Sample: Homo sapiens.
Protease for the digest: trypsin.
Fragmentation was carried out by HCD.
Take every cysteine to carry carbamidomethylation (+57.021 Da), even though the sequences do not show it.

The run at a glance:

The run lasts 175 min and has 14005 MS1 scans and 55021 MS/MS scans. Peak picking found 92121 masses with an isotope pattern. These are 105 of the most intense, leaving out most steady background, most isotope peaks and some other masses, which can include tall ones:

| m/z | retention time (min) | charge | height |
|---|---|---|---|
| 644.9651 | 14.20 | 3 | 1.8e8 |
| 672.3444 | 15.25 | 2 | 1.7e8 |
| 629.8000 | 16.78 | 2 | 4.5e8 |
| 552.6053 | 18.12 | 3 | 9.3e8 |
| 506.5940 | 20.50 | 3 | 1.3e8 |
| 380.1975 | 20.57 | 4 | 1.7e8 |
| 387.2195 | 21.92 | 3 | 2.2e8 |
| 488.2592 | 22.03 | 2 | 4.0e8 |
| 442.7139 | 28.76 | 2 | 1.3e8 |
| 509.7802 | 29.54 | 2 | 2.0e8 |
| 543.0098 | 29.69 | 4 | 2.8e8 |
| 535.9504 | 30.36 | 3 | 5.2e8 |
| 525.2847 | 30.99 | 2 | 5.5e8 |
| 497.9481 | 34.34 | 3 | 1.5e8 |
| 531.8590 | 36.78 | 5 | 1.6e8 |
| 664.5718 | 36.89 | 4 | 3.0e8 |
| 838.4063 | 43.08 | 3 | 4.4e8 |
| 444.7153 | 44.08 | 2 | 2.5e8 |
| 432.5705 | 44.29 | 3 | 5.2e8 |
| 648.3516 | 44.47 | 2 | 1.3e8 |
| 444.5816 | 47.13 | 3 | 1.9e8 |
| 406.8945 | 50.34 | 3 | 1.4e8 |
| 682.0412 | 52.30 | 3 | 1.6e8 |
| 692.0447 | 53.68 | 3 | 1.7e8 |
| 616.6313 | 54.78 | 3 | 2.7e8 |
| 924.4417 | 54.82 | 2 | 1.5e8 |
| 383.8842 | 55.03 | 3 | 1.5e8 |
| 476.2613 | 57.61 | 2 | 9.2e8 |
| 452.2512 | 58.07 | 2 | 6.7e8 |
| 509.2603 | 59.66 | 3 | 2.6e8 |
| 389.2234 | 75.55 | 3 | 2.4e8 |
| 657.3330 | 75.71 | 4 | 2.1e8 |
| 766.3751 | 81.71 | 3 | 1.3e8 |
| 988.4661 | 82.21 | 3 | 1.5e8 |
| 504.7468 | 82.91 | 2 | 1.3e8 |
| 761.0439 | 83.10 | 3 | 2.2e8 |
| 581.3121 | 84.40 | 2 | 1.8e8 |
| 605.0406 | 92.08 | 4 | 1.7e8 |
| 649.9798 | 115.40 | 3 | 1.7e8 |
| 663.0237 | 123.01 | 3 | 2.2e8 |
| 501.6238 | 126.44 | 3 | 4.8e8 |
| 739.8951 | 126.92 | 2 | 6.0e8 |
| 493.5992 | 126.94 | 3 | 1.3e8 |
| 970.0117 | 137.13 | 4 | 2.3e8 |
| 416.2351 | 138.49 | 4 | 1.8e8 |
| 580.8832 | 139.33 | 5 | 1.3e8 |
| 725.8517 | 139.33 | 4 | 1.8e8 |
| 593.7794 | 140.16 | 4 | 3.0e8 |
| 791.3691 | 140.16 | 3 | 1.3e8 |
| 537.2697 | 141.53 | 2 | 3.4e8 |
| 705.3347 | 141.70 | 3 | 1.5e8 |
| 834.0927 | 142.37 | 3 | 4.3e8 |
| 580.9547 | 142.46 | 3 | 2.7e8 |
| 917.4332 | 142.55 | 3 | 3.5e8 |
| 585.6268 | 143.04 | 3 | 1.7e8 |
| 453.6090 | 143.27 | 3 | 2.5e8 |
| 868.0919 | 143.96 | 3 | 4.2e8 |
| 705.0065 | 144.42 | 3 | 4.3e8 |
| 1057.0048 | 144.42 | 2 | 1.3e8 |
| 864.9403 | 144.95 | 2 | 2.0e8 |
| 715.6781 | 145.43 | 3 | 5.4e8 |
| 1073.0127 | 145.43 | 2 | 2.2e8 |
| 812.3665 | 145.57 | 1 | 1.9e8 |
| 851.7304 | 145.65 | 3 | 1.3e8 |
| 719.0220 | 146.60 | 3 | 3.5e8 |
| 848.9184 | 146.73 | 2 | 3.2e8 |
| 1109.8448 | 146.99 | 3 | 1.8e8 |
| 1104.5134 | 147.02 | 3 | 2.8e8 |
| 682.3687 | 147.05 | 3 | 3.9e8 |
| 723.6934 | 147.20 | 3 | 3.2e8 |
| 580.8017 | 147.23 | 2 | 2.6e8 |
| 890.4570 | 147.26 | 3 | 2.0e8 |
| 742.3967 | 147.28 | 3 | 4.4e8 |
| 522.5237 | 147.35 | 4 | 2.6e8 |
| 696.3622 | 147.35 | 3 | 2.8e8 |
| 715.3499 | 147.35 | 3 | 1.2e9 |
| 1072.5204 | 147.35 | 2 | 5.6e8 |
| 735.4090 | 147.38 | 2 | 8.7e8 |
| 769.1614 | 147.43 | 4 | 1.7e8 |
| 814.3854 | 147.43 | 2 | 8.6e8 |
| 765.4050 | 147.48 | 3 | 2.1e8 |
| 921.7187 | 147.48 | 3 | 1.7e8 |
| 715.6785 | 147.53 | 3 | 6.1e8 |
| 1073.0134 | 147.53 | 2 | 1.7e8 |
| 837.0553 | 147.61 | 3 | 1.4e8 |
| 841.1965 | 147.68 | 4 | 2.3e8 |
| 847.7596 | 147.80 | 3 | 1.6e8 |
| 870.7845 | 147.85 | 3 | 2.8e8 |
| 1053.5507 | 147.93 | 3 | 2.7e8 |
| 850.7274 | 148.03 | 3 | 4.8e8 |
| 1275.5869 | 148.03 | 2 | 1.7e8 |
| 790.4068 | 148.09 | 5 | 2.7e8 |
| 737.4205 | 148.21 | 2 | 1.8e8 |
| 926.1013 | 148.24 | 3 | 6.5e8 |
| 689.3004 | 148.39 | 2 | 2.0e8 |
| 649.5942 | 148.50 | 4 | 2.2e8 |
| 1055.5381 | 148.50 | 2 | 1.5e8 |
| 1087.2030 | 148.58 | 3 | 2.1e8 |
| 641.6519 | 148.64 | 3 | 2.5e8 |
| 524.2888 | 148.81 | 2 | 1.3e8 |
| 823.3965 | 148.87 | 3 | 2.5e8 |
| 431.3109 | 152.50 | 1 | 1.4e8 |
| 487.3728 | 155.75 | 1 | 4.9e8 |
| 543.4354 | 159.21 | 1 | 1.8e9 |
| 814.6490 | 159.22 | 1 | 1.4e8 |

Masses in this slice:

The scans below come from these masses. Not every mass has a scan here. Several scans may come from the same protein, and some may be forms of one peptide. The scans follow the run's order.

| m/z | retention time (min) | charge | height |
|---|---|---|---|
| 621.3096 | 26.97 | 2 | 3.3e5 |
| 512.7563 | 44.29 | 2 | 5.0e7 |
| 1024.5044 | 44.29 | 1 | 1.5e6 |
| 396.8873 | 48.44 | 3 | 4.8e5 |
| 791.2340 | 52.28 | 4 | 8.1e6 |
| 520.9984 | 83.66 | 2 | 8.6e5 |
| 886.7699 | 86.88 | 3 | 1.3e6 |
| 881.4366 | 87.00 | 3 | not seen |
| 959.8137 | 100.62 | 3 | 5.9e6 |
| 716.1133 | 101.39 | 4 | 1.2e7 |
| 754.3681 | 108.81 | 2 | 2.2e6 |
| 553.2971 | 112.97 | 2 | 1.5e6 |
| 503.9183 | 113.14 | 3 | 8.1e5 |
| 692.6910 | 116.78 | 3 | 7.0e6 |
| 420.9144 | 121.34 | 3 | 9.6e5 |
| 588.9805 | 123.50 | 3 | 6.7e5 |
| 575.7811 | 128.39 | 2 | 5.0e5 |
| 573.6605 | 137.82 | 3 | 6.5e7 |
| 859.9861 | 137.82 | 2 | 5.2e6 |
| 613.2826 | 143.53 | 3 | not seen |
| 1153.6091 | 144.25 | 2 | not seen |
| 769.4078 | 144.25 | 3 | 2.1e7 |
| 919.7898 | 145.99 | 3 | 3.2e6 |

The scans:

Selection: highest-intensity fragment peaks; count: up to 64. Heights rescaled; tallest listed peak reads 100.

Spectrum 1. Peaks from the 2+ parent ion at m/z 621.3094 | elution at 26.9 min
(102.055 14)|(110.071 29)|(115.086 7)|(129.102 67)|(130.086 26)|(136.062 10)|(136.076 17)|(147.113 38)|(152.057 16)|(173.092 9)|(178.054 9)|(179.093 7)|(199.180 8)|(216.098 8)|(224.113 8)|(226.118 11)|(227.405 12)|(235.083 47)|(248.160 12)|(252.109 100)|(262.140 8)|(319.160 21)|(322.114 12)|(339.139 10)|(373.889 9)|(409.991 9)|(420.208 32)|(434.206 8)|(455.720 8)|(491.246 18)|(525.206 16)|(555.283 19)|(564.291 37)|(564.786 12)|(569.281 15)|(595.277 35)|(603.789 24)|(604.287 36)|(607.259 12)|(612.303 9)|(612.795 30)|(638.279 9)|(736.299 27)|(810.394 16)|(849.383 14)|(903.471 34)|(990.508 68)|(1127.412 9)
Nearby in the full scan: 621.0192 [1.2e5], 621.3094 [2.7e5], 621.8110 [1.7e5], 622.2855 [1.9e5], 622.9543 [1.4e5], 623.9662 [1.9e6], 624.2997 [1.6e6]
Likeliest peptide: NHSGELLATGDK 0.99
Identified fragments:
102.06  imm(E)
110.07  imm(H)
129.10  y1-H2O
130.09  y1-NH3
147.11  y1
173.09  internal AT
224.11  a2
235.08  b2-NH3
252.11  b2
262.14  y2
319.16  y3
322.11  b3-NH3
339.14  b3
420.21  y4
491.25  y5
525.21  b5
555.28  y11-H2O++
564.29  y11++
612.30  precursor-H2O++
612.80  precursor-NH3++
903.47  y9
990.51  y10

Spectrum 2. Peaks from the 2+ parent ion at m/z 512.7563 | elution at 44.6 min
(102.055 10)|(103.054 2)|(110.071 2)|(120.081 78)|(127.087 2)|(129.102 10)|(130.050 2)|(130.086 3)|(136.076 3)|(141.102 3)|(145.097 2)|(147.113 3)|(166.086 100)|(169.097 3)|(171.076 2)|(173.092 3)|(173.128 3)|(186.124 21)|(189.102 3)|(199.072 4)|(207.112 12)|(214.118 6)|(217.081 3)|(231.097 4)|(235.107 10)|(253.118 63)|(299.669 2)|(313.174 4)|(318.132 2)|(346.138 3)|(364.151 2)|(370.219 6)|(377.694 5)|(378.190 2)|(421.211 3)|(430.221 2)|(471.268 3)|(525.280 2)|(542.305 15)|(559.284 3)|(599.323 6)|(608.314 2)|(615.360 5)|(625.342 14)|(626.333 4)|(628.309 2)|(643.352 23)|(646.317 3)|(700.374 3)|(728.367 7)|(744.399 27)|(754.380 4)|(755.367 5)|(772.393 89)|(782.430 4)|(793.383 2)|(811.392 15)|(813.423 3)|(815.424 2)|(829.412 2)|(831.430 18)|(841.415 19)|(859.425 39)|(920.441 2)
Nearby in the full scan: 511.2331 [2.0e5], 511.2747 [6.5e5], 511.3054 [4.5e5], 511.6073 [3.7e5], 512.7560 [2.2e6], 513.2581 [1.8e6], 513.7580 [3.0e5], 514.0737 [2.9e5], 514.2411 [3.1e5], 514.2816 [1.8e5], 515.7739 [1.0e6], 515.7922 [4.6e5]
Likeliest peptide: NVRTATESF 0.99
Identified fragments:
102.06  imm(E)
120.08  imm(F)
145.10  internal TA-CO
166.09  y1
173.09  internal TA
186.12  a2
199.07  internal ES-H2O
214.12  b2
217.08  internal ES
231.10  internal TE
235.11  y2-H2O
253.12  y2
313.17  b6-H2O++
364.15  y3-H2O
370.22  b3
377.69  b7-H2O++
378.19  b7-NH3++
421.21  b8-H2O++
430.22  b8++
471.27  b4
525.28  b5-NH3
542.31  b5
615.36  a6
625.34  b6-H2O
643.35  b6
744.40  a7
754.38  b7-H2O
755.37  b7-NH3
772.39  b7
793.38  y7-H2O
811.39  y7
831.43  a8
841.42  b8-H2O
859.43  b8

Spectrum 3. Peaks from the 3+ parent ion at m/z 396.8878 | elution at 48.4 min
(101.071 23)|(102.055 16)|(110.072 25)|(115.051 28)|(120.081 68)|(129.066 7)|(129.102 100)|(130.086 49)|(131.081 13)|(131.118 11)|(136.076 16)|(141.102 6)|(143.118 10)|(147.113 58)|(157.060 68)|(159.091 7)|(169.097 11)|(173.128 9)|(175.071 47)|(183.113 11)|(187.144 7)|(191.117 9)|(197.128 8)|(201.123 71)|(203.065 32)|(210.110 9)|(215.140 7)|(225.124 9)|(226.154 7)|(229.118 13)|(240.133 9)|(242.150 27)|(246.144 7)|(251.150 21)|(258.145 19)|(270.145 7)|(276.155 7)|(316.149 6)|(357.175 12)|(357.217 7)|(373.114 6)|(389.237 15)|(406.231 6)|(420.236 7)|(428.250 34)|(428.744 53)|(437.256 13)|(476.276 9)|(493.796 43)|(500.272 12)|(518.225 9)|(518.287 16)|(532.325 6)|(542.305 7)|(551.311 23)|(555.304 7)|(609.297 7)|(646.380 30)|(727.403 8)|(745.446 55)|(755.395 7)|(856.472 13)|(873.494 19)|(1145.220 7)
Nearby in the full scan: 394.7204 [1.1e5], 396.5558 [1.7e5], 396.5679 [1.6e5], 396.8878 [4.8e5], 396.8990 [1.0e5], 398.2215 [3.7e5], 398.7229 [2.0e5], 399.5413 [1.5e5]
Likeliest peptide: SDIQVKELEK 0.99
Identified fragments:
101.07  imm(Q)
102.06  imm(E)
129.10  y1-H2O
130.09  y1-NH3
147.11  y1
175.07  a2
201.12  internal DI-CO
203.07  b2
229.12  internal DI
242.15  internal IQ
258.15  y2-H2O
276.16  y2
316.15  b3
357.18  internal DIQ
389.24  y3
428.25  y7-H2O++
428.74  y7-NH3++
437.26  y7++
493.80  y8++
500.27  y4-H2O
518.29  y4
542.31  y9-H2O++
551.31  y9++
646.38  y5
745.45  y6
856.47  y7-NH3
873.49  y7

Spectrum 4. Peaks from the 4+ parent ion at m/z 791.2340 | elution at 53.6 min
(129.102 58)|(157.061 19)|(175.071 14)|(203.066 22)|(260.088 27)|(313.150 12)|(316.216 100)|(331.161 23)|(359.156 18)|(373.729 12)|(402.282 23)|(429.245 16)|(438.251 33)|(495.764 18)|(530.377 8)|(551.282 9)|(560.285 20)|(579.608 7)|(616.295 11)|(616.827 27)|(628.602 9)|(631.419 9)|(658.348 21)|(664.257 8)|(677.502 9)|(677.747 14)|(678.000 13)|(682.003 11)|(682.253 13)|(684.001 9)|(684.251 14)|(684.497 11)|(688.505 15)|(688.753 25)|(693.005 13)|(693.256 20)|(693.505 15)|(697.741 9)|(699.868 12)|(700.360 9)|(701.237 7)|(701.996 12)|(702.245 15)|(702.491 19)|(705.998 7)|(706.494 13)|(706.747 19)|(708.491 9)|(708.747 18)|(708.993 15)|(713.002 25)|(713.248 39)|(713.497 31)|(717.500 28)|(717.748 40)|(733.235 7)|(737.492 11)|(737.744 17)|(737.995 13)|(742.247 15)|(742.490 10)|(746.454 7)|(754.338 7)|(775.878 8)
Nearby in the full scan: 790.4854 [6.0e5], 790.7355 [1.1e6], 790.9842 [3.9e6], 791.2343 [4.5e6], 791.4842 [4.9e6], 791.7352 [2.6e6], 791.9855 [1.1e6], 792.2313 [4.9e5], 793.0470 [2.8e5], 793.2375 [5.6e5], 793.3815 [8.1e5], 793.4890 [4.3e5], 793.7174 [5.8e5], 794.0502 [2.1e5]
Likeliest peptide: no peptide assigned

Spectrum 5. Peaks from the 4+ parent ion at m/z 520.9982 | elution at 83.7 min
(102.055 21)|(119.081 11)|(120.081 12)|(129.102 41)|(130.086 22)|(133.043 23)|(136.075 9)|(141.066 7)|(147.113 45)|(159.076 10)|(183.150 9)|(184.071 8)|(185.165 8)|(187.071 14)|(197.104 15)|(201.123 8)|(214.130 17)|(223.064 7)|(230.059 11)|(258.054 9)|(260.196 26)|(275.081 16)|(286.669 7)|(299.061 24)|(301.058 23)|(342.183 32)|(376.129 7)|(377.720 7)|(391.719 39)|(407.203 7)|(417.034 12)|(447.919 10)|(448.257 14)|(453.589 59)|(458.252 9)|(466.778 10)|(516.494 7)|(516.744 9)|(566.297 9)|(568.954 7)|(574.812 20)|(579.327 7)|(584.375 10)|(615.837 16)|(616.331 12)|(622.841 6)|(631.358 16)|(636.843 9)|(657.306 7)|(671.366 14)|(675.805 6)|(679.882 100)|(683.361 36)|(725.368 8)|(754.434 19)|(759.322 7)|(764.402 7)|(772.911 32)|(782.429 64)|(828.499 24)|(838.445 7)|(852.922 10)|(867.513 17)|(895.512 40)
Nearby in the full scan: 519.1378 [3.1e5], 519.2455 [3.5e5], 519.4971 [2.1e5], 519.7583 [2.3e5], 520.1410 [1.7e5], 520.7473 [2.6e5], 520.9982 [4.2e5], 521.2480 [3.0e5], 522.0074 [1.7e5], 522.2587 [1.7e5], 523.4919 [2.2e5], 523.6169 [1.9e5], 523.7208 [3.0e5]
Likeliest peptide: CNTCGEPITDRMLRATGK selected as M+1 0.90
Identified fragments:
102.06  imm(E)
129.10  y1-H2O
130.09  y1-NH3
133.04  a1
147.11  y1
258.05  b2-NH3
275.08  b2
376.13  b3
453.59  y12+++
466.78  y8++
516.49  precursor-NH3++++
516.74  precursor-NH3++++ iso1
566.30  y10-NH3++
568.95  y15+++
574.81  y10++
622.84  y11-NH3++
631.36  y11++
671.37  y12-NH3++
679.88  y12++
764.40  y14-NH3++
772.91  y14++
852.92  y15++

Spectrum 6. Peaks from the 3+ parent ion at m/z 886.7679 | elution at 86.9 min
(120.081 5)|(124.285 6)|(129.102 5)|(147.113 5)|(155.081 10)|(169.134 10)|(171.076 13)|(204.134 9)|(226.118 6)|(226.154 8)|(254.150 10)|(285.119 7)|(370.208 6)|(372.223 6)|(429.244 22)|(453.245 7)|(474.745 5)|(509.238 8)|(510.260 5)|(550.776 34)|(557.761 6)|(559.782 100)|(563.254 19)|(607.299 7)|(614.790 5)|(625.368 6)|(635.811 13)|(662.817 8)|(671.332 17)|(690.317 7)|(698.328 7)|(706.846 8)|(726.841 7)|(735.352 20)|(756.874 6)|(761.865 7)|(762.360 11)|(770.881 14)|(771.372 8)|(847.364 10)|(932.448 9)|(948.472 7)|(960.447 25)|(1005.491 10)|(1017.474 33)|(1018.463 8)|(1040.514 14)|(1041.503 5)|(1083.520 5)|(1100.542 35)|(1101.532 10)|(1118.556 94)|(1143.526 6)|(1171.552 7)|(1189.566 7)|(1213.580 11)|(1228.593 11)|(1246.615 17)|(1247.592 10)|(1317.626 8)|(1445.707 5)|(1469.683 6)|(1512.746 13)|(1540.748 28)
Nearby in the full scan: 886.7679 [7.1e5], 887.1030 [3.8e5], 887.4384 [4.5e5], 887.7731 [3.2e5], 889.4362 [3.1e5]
Likeliest peptide: GERGYP[Oxidation]GNIGPVGAAGAP[Oxidation]GP[Oxidation]HGP[Oxidation]VGPAGK 0.70
Identified fragments:
129.10  y1-H2O
147.11  y1
155.08  internal GP
171.08  internal P[Oxidation]G
204.13  y2
226.12  internal GPA
254.15  internal GPV
285.12  internal P[Oxidation]GN
372.22  y4
429.24  y5
453.25  internal PVGAAG
474.75  y10++
509.24  b10++
557.76  b11++
559.78  y12++
563.25  b5
607.30  b12++
635.81  b13++
662.82  b14-NH3++
671.33  b14++
698.33  b15-NH3++
706.85  b15++
726.84  b16-NH3++
735.35  b16++
761.87  b17-H2O++
762.36  b17-NH3++
770.88  b17++
847.36  b8
948.47  y10
960.45  b9
1017.47  b10
1101.53  y12-NH3
1118.56  y12
1213.58  b12
1246.62  y14
1247.59  b28-H2O++
1445.71  y17
1512.75  a17
1540.75  b17

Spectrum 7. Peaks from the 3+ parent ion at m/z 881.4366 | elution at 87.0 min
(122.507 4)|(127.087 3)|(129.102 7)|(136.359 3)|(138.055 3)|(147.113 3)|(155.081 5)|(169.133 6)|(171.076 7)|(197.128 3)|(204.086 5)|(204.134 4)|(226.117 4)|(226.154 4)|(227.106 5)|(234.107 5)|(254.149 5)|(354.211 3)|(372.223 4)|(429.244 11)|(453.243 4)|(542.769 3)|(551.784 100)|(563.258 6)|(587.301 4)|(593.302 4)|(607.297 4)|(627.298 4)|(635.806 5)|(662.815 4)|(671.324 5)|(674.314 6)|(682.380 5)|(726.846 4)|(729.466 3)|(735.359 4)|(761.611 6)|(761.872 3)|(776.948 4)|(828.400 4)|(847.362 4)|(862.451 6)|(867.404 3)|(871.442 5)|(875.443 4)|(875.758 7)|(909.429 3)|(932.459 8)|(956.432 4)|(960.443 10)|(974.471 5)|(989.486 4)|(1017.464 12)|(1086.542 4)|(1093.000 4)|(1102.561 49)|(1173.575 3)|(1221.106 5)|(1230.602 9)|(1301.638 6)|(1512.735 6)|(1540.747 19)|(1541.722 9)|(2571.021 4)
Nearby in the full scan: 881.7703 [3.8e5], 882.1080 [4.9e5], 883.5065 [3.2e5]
Likeliest peptide: GERGYP[Oxidation]GNIGPVGAAGAP[Oxidation]GP[Oxidation]HGPVGPAGK 0.70
Identified fragments:
127.09  internal GP-CO
129.10  y1-H2O
147.11  y1
155.08  internal GP
169.13  internal PV-CO
171.08  internal P[Oxidation]G
197.13  internal PV
204.13  y2
226.12  internal GPA
254.15  internal GPV
354.21  y4-H2O
372.22  y4
429.24  y5
453.24  internal PVGAAG
551.78  y12++
563.26  b5
587.30  y13++
607.30  b12++
627.30  b13-NH3++
635.81  b13++
662.82  b14-NH3++
671.32  b14++
682.38  y8
726.85  b16-NH3++
735.36  b16++
761.87  b17-H2O++
847.36  b8
875.44  precursor-H2O+++
875.76  precursor-NH3+++
932.46  a9
960.44  b9
1017.46  b10
1102.56  y12
1173.58  y13
1230.60  y14
1301.64  y15
1540.75  b17

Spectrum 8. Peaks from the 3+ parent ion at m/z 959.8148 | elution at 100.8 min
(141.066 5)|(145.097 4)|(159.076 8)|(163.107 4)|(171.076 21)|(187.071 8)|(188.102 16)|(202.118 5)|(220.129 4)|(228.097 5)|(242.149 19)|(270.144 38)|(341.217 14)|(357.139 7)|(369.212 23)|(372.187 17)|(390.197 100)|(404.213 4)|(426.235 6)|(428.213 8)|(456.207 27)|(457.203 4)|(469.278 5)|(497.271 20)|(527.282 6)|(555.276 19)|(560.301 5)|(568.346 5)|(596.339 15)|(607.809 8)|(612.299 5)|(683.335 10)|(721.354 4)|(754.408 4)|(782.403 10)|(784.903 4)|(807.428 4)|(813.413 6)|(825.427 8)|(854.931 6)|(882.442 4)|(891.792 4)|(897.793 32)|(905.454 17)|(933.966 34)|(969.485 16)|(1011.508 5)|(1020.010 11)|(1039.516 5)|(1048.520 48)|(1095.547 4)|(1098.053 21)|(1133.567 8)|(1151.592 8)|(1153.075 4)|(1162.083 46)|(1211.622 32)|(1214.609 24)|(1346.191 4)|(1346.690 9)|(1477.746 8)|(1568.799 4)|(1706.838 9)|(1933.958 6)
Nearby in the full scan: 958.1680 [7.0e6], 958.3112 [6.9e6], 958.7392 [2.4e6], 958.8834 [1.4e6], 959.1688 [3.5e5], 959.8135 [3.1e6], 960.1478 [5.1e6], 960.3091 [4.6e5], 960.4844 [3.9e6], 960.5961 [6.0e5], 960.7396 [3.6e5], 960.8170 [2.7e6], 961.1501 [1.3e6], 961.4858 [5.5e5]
Likeliest peptide: none found

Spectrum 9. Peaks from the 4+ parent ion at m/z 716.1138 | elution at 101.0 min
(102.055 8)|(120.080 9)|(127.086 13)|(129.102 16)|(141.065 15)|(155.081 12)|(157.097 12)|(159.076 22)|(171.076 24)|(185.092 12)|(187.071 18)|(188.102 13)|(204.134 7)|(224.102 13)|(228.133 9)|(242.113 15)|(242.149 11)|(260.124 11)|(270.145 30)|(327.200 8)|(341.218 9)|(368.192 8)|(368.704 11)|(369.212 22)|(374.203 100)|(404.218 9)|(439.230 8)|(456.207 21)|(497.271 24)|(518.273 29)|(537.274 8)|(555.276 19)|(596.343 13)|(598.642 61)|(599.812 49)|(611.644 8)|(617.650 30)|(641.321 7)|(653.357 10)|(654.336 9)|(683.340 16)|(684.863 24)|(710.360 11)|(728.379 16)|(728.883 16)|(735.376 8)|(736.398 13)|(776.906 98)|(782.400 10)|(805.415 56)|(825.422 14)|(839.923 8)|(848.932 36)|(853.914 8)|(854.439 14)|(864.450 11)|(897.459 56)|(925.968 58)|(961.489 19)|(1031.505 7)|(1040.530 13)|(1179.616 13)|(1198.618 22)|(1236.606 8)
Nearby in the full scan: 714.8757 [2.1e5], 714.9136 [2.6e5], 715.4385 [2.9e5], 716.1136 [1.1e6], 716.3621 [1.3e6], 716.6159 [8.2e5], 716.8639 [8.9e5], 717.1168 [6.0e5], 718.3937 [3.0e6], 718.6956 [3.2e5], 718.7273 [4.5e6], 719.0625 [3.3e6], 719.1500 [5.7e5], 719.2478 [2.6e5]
Likeliest peptide: GEP[Oxidation]GVVGAVGTAGPSGPSGLP[Oxidation]GERGAAGIP[Oxidation]GGK 0.70
Identified fragments:
102.06  imm(E)
127.09  internal GP-CO
129.10  y1-H2O
155.08  internal GP
157.10  internal GV
159.08  a2
171.08  internal P[Oxidation]G
185.09  internal PS
187.07  b2
204.13  y2
224.10  internal GPS-H2O
228.13  internal VGA
242.11  internal GPS
242.15  internal AGI
270.15  internal P[Oxidation]GV
327.20  internal VVGA
369.21  internal P[Oxidation]GVV
374.20  y4
456.21  b5
497.27  internal P[Oxidation]GVVGA
518.27  y17+++
555.28  b6
598.64  y20+++
599.81  y13++
617.65  y21+++
683.34  b8
684.86  y15++
728.38  y16++
728.88  y16++ iso1
776.91  y17++
782.40  b9
805.42  y18++
839.92  y19-H2O++
848.93  y19++
897.46  y20++
925.97  y21++
961.49  y22++
1040.53  y24++
1198.62  y13

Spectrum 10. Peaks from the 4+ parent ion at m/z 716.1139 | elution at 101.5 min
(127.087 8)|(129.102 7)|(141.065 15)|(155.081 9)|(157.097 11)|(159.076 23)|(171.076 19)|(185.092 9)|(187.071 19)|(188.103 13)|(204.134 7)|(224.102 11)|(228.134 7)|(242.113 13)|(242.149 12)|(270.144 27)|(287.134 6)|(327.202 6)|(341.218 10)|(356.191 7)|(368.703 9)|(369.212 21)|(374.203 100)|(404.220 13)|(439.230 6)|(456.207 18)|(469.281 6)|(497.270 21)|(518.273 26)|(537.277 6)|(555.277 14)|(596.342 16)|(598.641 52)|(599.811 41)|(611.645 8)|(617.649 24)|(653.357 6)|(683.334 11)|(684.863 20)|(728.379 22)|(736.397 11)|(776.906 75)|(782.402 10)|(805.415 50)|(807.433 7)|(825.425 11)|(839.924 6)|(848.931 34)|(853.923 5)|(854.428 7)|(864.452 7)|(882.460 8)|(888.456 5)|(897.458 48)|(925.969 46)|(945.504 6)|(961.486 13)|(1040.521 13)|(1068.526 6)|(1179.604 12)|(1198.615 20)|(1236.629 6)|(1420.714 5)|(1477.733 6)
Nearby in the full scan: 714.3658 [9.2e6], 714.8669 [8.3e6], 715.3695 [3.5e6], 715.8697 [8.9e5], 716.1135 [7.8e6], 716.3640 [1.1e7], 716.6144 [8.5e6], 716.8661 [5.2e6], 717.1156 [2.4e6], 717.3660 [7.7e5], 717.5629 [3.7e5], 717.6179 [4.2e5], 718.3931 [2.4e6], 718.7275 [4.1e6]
Likeliest peptide: GEP[Oxidation]GVVGAVGTAGPSGPSGLP[Oxidation]GERGAAGIP[Oxidation]GGK 0.70
Identified fragments:
127.09  internal GP-CO
129.10  y1-H2O
155.08  internal GP
157.10  internal GV
159.08  a2
171.08  internal P[Oxidation]G
185.09  internal PS
187.07  b2
204.13  y2
224.10  internal GPS-H2O
228.13  internal VGA
242.11  internal GPS
242.15  internal AGI
270.14  internal P[Oxidation]GV
287.13  internal GTAG
327.20  internal VVGA
356.19  y4-H2O
369.21  internal P[Oxidation]GVV
374.20  y4
456.21  b5
497.27  internal P[Oxidation]GVVGA
518.27  y17+++
537.28  y18+++
555.28  b6
598.64  y20+++
599.81  y13++
617.65  y21+++
683.33  b8
684.86  y15++
728.38  y16++
776.91  y17++
782.40  b9
805.42  y18++
839.92  y19-H2O++
848.93  y19++
888.46  y20-H2O++
897.46  y20++
925.97  y21++
961.49  y22++
1040.52  y24++
1068.53  b13
1198.62  y13

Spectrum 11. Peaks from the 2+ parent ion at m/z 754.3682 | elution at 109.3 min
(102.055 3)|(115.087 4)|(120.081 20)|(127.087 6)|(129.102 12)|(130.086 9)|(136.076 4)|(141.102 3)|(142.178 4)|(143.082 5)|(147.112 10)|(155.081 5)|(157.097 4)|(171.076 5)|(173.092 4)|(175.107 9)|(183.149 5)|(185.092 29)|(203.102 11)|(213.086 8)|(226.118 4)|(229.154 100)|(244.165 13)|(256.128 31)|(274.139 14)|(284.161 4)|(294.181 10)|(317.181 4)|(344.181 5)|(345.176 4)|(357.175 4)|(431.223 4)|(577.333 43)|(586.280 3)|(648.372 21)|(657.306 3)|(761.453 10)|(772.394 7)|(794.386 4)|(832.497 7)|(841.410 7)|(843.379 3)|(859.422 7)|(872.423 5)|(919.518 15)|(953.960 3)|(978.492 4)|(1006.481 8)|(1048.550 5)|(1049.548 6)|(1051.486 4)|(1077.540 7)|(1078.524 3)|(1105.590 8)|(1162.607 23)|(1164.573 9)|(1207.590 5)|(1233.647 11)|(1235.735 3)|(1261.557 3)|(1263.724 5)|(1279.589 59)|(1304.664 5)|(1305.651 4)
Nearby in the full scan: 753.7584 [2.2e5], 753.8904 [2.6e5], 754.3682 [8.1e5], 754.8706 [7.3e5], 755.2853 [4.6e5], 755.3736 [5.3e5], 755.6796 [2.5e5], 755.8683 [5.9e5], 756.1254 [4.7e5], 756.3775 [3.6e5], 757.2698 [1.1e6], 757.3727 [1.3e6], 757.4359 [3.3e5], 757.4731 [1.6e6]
Likeliest peptide: NVRTATESFASDPI 0.75
Identified fragments:
102.06  imm(E)
120.08  imm(F)
229.15  y2
256.13  internal TAT-H2O
274.14  internal TAT
344.18  y3
772.39  b7
841.41  b8-H2O
859.42  b8
978.49  a9
1006.48  b9
1077.54  b10
1164.57  b11
1261.56  b12-H2O
1279.59  b12

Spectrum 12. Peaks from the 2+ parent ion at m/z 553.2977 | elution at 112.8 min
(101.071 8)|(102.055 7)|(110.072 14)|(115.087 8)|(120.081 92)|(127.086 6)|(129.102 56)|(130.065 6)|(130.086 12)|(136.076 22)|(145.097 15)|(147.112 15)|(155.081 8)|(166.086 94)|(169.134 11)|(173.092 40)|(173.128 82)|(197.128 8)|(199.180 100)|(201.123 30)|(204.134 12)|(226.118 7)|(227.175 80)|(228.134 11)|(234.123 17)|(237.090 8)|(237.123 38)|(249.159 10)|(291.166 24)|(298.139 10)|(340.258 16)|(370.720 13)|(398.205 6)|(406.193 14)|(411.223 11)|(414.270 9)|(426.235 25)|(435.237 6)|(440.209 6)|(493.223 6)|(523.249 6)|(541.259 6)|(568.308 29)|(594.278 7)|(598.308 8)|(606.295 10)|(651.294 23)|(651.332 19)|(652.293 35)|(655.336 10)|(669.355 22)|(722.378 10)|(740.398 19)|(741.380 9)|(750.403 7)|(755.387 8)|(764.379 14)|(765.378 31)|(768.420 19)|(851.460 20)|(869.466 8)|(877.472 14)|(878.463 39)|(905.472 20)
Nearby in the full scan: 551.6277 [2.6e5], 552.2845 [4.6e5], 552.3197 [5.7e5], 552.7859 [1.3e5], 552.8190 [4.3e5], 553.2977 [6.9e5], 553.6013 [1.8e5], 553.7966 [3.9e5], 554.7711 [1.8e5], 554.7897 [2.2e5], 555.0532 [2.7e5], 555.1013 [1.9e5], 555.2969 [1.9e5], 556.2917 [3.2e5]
Likeliest peptide: TVKGPDGLTAF 0.99
Identified fragments:
120.08  imm(F)
166.09  y1
173.13  a2
201.12  b2
237.12  y2
426.24  b9-H2O++
435.24  b9++
598.31  b6
655.34  b7
750.40  b8-H2O
768.42  b8
851.46  b9-H2O
869.47  b9
905.47  y9

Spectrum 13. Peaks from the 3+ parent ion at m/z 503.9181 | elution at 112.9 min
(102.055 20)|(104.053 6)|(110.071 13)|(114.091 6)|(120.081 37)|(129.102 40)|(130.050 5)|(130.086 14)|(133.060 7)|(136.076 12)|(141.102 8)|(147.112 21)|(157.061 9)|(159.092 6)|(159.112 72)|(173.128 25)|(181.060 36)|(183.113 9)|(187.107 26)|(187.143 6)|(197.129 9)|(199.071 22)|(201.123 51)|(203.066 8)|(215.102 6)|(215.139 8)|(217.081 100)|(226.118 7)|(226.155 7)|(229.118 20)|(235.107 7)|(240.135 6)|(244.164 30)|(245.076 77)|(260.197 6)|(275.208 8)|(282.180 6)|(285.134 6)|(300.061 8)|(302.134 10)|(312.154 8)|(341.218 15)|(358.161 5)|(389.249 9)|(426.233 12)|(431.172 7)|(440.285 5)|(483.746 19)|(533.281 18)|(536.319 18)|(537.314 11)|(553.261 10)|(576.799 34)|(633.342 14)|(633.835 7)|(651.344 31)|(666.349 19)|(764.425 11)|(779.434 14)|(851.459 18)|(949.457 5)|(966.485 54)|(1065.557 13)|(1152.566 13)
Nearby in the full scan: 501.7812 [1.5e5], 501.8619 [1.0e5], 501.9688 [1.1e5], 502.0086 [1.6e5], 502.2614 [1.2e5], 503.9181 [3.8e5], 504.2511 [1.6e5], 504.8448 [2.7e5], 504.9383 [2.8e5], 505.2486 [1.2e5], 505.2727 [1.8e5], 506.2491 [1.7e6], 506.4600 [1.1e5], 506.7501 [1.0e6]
Likeliest peptide: DEISVDSLDFNKK 0.99
Identified fragments:
102.06  imm(E)
120.08  imm(F)
129.10  y1-H2O
130.09  y1-NH3
147.11  y1
159.11  internal SV-CO
173.13  internal IS-CO
183.11  internal IS-H2O
187.11  internal SV
201.12  internal IS
203.07  internal DS
215.10  internal VD
217.08  a2
229.12  internal LD
245.08  b2
275.21  y2
302.13  internal SVD
358.16  b3
389.25  y3
426.23  y7++
483.75  y8++
533.28  y9++
536.32  y4
576.80  y10++
633.34  y11++
651.34  y5
764.43  y6
851.46  y7
949.46  y8-NH3
966.49  y8
1065.56  y9

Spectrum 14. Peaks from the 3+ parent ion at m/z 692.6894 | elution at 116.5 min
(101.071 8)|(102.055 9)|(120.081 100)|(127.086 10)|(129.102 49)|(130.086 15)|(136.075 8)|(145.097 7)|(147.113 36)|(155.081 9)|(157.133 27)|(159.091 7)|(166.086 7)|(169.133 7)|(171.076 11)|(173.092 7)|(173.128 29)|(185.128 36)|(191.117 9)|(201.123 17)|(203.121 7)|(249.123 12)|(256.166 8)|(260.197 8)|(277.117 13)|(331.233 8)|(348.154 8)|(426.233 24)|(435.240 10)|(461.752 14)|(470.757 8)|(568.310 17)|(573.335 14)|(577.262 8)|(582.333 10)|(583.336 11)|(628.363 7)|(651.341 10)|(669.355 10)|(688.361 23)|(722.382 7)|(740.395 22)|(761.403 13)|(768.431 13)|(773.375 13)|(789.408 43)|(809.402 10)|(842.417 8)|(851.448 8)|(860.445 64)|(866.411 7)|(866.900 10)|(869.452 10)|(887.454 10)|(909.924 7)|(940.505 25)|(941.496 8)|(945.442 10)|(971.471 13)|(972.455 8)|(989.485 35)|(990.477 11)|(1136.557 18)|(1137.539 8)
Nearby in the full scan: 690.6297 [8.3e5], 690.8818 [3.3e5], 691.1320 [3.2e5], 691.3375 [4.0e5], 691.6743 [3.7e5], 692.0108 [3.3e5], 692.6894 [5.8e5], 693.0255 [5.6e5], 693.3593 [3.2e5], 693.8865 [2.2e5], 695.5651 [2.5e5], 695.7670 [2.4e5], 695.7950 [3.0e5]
Relative to scan 12, this peptide measures about 970.47 Da heavier. The peaks in common include scan 12's b2 and b9++. Moved by the same mass: scan 12's y1 to 1136.56 (y10 here).
Likeliest peptide: TVKGPDGLTAFEATDNQAIK 0.99
Identified fragments:
101.07  imm(Q)
102.06  imm(E)
120.08  imm(F)
127.09  internal GP-CO
129.10  y1-H2O
130.09  y1-NH3
145.10  internal TA-CO
147.11  y1
155.08  internal GP
157.13  internal AI-CO
173.09  internal TA
173.13  a2
185.13  internal AI
201.12  b2
249.12  internal FE-CO
260.20  y2
277.12  internal FE
331.23  y3
348.15  internal AFE
426.23  b9-H2O++
435.24  b9++
461.75  b10-H2O++
470.76  b10++
573.34  y5
688.36  y6
789.41  y7
860.45  y8
940.51  b10
971.47  y9-H2O
972.46  y9-NH3
989.49  y9
1136.56  y10

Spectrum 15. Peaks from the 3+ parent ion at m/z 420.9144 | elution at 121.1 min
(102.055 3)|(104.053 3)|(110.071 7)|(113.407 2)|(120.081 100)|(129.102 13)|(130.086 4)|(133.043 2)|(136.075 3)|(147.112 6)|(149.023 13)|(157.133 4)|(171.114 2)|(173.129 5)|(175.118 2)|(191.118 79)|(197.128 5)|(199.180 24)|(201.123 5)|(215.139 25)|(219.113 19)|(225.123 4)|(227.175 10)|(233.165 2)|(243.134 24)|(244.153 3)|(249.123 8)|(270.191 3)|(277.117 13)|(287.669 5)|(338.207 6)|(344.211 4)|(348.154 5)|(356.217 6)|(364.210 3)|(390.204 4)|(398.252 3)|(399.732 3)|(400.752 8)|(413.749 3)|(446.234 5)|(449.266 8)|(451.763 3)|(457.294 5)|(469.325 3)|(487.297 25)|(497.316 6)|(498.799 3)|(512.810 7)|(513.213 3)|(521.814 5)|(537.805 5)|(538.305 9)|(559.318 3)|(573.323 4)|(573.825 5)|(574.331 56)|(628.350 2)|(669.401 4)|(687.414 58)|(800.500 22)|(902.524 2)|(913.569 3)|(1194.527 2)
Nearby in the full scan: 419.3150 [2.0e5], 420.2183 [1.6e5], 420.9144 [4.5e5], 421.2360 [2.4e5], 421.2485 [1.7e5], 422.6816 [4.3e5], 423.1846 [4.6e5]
Likeliest peptide: AFELILSPRSK 0.99
Identified fragments:
102.06  imm(E)
120.08  imm(F)
129.10  y1-H2O
130.09  y1-NH3
147.11  y1
173.13  internal LS-CO
191.12  a2
199.18  internal LI-CO
201.12  internal LS
215.14  internal EL-CO
219.11  b2
225.12  internal EL-H2O
227.18  internal LI
243.13  internal EL
244.15  y4++
249.12  internal FE-CO
277.12  internal FE
287.67  y5++
338.21  internal ELI-H2O
344.21  y6++
348.15  b3
356.22  internal ELI
390.20  internal FEL
400.75  y7++
457.29  y8++
487.30  y4
512.81  y9-H2O++
521.81  y9++
669.40  b6-H2O
687.41  b6
800.50  y7

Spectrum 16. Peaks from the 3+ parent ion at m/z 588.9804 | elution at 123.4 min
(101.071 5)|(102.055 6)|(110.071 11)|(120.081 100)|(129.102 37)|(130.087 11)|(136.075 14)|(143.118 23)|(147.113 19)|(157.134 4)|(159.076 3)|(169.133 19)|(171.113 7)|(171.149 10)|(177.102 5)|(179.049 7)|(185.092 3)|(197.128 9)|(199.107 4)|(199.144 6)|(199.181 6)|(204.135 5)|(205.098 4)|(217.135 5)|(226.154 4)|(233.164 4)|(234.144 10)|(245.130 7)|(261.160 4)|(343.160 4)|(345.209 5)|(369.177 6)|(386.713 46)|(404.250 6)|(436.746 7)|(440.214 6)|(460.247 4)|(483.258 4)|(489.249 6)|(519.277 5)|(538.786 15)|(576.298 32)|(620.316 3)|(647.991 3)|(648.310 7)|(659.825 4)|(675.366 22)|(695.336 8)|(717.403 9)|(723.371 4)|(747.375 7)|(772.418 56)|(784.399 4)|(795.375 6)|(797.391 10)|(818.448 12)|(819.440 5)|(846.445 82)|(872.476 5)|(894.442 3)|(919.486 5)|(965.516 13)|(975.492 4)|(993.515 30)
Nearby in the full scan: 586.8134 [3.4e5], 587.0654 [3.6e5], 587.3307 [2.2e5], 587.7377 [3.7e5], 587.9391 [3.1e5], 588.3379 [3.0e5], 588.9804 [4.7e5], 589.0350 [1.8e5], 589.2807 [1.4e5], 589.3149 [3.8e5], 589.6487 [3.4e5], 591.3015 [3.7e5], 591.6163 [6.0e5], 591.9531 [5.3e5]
Likeliest peptide: VVARGSFEFPVGDAVSK 0.99
Identified fragments:
102.06  imm(E)
120.08  imm(F)
129.10  y1-H2O
130.09  y1-NH3
143.12  internal VA-CO
147.11  y1
169.13  internal PV-CO
171.11  internal VA
171.15  a2
197.13  internal PV
199.14  b2
217.14  internal FP-CO
234.14  y2
245.13  internal FP
343.16  internal VGDA
369.18  internal PVGD
386.71  y8++
404.25  y4
440.21  internal PVGDA
460.25  y9++
519.28  y5
576.30  y6
675.37  y7
717.40  b7
772.42  y8
818.45  a8
846.45  b8
919.49  y9
965.52  a9
993.52  b9

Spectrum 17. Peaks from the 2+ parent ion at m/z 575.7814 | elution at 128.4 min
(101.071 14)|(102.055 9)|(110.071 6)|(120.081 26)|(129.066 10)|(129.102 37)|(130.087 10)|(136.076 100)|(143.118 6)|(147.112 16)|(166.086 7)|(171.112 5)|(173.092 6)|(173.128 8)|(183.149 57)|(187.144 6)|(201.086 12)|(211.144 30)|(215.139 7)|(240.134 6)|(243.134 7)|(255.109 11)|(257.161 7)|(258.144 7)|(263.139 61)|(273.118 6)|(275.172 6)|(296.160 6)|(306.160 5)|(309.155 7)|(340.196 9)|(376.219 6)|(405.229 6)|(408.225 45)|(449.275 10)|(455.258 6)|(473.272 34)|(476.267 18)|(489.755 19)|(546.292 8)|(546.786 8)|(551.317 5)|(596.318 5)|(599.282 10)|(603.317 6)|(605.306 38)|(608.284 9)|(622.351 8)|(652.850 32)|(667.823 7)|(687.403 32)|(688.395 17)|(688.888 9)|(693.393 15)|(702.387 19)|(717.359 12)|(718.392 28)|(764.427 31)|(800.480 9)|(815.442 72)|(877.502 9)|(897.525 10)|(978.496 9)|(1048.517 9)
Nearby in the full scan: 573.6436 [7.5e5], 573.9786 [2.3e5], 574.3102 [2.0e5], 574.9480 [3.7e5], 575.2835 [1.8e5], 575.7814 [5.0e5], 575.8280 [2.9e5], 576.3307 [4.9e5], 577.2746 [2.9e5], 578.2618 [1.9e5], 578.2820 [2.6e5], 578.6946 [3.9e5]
Likeliest peptide: GDYPLEAVRM 0.99
Identified fragments:
102.06  imm(E)
136.08  imm(Y)
306.16  y2
405.23  y3
408.23  y7++
476.27  y4
489.76  y8++
605.31  y5
718.39  y6
815.44  y7
978.50  y8

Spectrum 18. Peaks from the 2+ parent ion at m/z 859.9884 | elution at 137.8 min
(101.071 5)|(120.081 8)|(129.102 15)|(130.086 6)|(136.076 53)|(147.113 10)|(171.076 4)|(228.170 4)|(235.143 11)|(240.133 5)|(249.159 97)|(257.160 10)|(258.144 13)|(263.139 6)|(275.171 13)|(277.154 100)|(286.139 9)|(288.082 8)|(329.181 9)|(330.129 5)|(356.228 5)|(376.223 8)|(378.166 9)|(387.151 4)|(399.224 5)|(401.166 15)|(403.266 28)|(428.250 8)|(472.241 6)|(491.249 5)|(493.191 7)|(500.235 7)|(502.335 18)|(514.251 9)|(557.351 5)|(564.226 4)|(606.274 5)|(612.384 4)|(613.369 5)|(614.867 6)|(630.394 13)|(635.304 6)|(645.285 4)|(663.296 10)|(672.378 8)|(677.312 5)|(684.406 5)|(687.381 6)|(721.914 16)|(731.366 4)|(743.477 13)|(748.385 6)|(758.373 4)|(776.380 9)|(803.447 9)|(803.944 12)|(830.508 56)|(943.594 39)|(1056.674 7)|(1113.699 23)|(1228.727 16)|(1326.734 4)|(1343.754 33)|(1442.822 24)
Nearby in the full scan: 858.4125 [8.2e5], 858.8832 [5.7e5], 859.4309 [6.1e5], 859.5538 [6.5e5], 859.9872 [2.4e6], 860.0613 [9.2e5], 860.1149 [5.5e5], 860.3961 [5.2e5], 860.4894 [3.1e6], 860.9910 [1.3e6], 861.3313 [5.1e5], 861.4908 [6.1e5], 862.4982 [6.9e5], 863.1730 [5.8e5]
Likeliest peptide: IYVDDGLISLQVKQK 0.99
Identified fragments:
101.07  imm(Q)
129.10  y1-H2O
130.09  y1-NH3
136.08  imm(Y)
147.11  y1
228.17  internal VK
235.14  internal YV-CO
249.16  a2
257.16  y2-H2O
258.14  y2-NH3
263.14  internal YV
275.17  y2
277.15  b2
286.14  internal DGL
288.08  internal DDG
329.18  internal SLQ
330.13  internal VDD
356.23  internal QVK
376.22  b3
378.17  internal YVD
387.15  internal VDDG
399.22  internal DGLI
401.17  internal DDGL
403.27  y3
428.25  internal SLQV
491.25  b4
493.19  internal YVDD
502.34  y4
557.35  y10++
606.27  b5
613.37  y5-NH3
614.87  y11++
630.39  y5
635.30  a6
645.29  b6-H2O
663.30  b6
672.38  y12++
721.91  y13++
743.48  y6
748.39  a7
758.37  b7-H2O
776.38  b7
803.45  y14++
803.94  y14++ iso1
830.51  y7
943.59  y8
1056.67  y9
1113.70  y10
1228.73  y11
1326.73  y12-NH3
1343.75  y12
1442.82  y13

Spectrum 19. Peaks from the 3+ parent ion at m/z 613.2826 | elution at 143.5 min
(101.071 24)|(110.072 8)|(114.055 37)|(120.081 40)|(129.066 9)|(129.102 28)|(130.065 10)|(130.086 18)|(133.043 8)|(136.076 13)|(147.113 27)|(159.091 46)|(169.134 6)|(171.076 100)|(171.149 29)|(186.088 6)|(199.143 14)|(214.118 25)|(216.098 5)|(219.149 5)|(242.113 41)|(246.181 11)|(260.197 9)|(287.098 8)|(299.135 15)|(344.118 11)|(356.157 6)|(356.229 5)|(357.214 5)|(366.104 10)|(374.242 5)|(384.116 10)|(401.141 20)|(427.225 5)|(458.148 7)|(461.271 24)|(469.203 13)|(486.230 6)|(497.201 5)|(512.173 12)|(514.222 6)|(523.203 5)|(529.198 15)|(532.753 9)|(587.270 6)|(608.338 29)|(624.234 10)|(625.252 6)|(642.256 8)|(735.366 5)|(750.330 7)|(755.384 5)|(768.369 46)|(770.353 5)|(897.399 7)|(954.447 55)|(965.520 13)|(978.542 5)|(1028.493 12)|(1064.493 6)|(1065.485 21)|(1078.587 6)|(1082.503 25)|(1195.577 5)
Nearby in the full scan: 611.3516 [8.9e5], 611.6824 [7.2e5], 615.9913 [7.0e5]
Likeliest peptide: [Carbamyl]-AGAGGGNDIQWCFSQVK 0.55
Identified fragments:
101.07  imm(Q)
120.08  imm(F)
129.10  y1-H2O
130.09  y1-NH3
133.04  imm(C(cam))
147.11  y1
159.09  imm(W)
186.09  internal GAG
246.18  y2
287.10  internal GND
344.12  internal GGND
356.23  y3-H2O
357.21  y3-NH3
374.24  y3
461.27  y4
532.75  y8-H2O++
608.34  y5
768.37  y6
954.45  y7
1064.49  y8-H2O
1065.49  y8-NH3
1082.50  y8

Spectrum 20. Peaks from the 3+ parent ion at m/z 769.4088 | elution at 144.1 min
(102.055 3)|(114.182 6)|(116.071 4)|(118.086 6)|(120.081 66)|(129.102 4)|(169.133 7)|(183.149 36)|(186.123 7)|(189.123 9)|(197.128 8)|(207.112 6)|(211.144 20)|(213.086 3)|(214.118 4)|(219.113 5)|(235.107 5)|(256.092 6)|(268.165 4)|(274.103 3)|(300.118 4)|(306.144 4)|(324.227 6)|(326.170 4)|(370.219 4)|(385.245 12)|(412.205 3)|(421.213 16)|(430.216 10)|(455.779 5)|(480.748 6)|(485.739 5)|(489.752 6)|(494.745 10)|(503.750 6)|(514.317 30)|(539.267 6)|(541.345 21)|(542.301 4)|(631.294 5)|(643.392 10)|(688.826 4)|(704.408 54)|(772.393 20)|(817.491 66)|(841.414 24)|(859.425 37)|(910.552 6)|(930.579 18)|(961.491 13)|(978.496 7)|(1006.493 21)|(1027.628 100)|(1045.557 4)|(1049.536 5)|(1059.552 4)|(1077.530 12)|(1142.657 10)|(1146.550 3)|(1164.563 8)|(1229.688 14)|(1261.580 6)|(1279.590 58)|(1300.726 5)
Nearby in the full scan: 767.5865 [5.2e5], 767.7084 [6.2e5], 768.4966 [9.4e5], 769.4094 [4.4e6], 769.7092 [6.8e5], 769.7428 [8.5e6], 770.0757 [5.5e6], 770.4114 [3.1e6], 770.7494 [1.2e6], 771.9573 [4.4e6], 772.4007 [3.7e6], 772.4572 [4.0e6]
Compared with scan 2, the neutral mass is about 1281.71 Da heavier. The peaks in common include scan 2's b2, b3, b5, b7, b8 and b8++.
Likeliest peptide: NVRTATESFASDPILYRPVAV 0.99
Identified fragments:
102.06  imm(E)
118.09  y1
120.08  imm(F)
169.13  internal PV-CO
183.15  internal PI-CO
186.12  a2
189.12  y2
197.13  internal PV
207.11  internal SF-CO
211.14  internal PI
213.09  internal DP
214.12  b2
219.11  internal FA
235.11  internal SF
256.09  internal ASD-H2O
268.17  internal PVA
274.10  internal ASD
300.12  internal SDP
306.14  internal SFA
324.23  internal PIL
326.17  internal DPI
370.22  b3
385.25  y4
421.21  b8-H2O++
430.22  b8++
494.75  b9-H2O++
503.75  b9++
514.32  y9++
539.27  b10++
541.35  y5
542.30  b5
631.29  b12-H2O++
643.39  internal PILYR
688.83  b13++
704.41  y6
772.39  b7
817.49  y7
841.41  b8-H2O
859.43  b8
930.58  y8
961.49  b17++
978.50  a9
1006.49  b9
1027.63  y9
1049.54  a10
1059.55  b19++
1077.53  b10
1142.66  y10
1146.55  b11-H2O
1164.56  b11
1229.69  y11
1261.58  b12-H2O
1279.59  b12
1300.73  y12

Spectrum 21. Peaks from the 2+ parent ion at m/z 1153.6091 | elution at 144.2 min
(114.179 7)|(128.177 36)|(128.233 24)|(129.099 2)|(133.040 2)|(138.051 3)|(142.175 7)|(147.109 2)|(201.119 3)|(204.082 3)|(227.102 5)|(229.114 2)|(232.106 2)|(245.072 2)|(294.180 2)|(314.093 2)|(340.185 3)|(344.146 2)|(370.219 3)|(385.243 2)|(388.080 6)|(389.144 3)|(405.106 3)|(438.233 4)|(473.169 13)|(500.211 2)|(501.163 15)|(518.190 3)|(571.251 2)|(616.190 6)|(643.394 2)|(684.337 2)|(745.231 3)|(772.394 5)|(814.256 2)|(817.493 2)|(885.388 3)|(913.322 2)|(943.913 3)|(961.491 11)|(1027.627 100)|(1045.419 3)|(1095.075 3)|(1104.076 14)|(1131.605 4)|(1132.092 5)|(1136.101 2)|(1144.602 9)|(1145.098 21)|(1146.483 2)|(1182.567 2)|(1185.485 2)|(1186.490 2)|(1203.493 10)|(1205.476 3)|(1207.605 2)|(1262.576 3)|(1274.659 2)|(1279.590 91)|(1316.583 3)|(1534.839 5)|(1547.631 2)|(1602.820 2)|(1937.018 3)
The same neutral mass as scan 20, at another charge and at about the same time. Recurring here: scan 20's b3, b7, b12, b17++, y4, y7 and y9.
Likeliest peptide: NVRTATESFASDPILYRPVAV 0.90
Identified fragments:
370.22  b3
385.24  y4
643.39  internal PILYR
772.39  b7
817.49  y7
961.49  b17++
1027.63  y9
1095.08  b20++
1144.60  precursor-H2O++
1145.10  precursor-NH3++
1262.58  b12-NH3
1279.59  b12
1534.84  y14
1602.82  b15
1937.02  y18

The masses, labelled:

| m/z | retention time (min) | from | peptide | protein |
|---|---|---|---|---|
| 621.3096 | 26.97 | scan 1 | NHSGELLATGDK | PPP2R2A |
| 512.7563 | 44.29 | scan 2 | NVRTATESF | PKM |
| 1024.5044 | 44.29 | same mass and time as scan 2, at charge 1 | NVRTATESF | PKM |
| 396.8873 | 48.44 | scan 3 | SDIQVKELEK | STMN1 |
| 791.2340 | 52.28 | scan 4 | not assigned | - |
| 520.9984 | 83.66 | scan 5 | CNTCGEPITDRMLRATGK selected as M+1 | ZYX |
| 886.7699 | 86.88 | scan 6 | GERGYP[Oxidation]GNIGPVGAAGAP[Oxidation]GP[Oxidation]HGP[Oxidation]VGPAGK (uncertain) | COL1A2, if the peptide is right |
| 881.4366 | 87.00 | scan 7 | GERGYP[Oxidation]GNIGPVGAAGAP[Oxidation]GP[Oxidation]HGPVGPAGK (uncertain) | COL1A2, if the peptide is right |
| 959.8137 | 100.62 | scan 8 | not assigned | - |
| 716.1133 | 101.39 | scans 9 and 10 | GEP[Oxidation]GVVGAVGTAGPSGPSGLP[Oxidation]GERGAAGIP[Oxidation]GGK (uncertain) | COL1A2, if the peptide is right |
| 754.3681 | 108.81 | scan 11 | NVRTATESFASDPI (uncertain) | PKM, if the peptide is right |
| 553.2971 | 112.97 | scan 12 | TVKGPDGLTAF | MTPN |
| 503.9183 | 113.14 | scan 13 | DEISVDSLDFNKK | PPP2R2A (or a close relative) |
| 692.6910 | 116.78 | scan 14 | TVKGPDGLTAFEATDNQAIK | MTPN |
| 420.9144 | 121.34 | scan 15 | AFELILSPRSK | STMN1 |
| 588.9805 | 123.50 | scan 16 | VVARGSFEFPVGDAVSK | C4A (or a close relative) |
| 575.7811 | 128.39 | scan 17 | GDYPLEAVRM | PKM |
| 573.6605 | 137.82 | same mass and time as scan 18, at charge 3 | IYVDDGLISLQVKQK | PKM |
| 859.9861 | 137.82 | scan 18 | IYVDDGLISLQVKQK | PKM |
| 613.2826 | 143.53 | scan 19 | [Carbamyl]-AGAGGGNDIQWCFSQVK (uncertain) | PPP2R2A, if the peptide is right |
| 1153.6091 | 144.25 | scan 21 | NVRTATESFASDPILYRPVAV | PKM |
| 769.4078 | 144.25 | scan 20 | NVRTATESFASDPILYRPVAV | PKM |
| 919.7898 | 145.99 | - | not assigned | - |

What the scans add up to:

- Scans 1 and 13: 2 peptides of Serine/threonine-protein phosphatase 2A 55 kDa regulatory subunit B alpha isoform (PPP2R2A, P63151). These scans cover residues 37-48 and 406-418 of its 447 residues. 1 of the peptides could also come from a close relative. Scan 19 may belong here too.
- Scans 2, 17, 18, 20 and 21: 4 peptides of Pyruvate kinase PKM (PKM, P14618). These scans cover residues 90-110, 174-188 and 368-377 of its 531 residues. Scan 11 may belong here too.
- Scans 3 and 15: 2 peptides of Stathmin (STMN1, P16949). These scans cover residues 4-13 and 19-29 of its 149 residues.
- Scans 12 and 14: 2 peptides of Myotrophin (MTPN, P58546). These scans cover residues 95-114 of its 118 residues.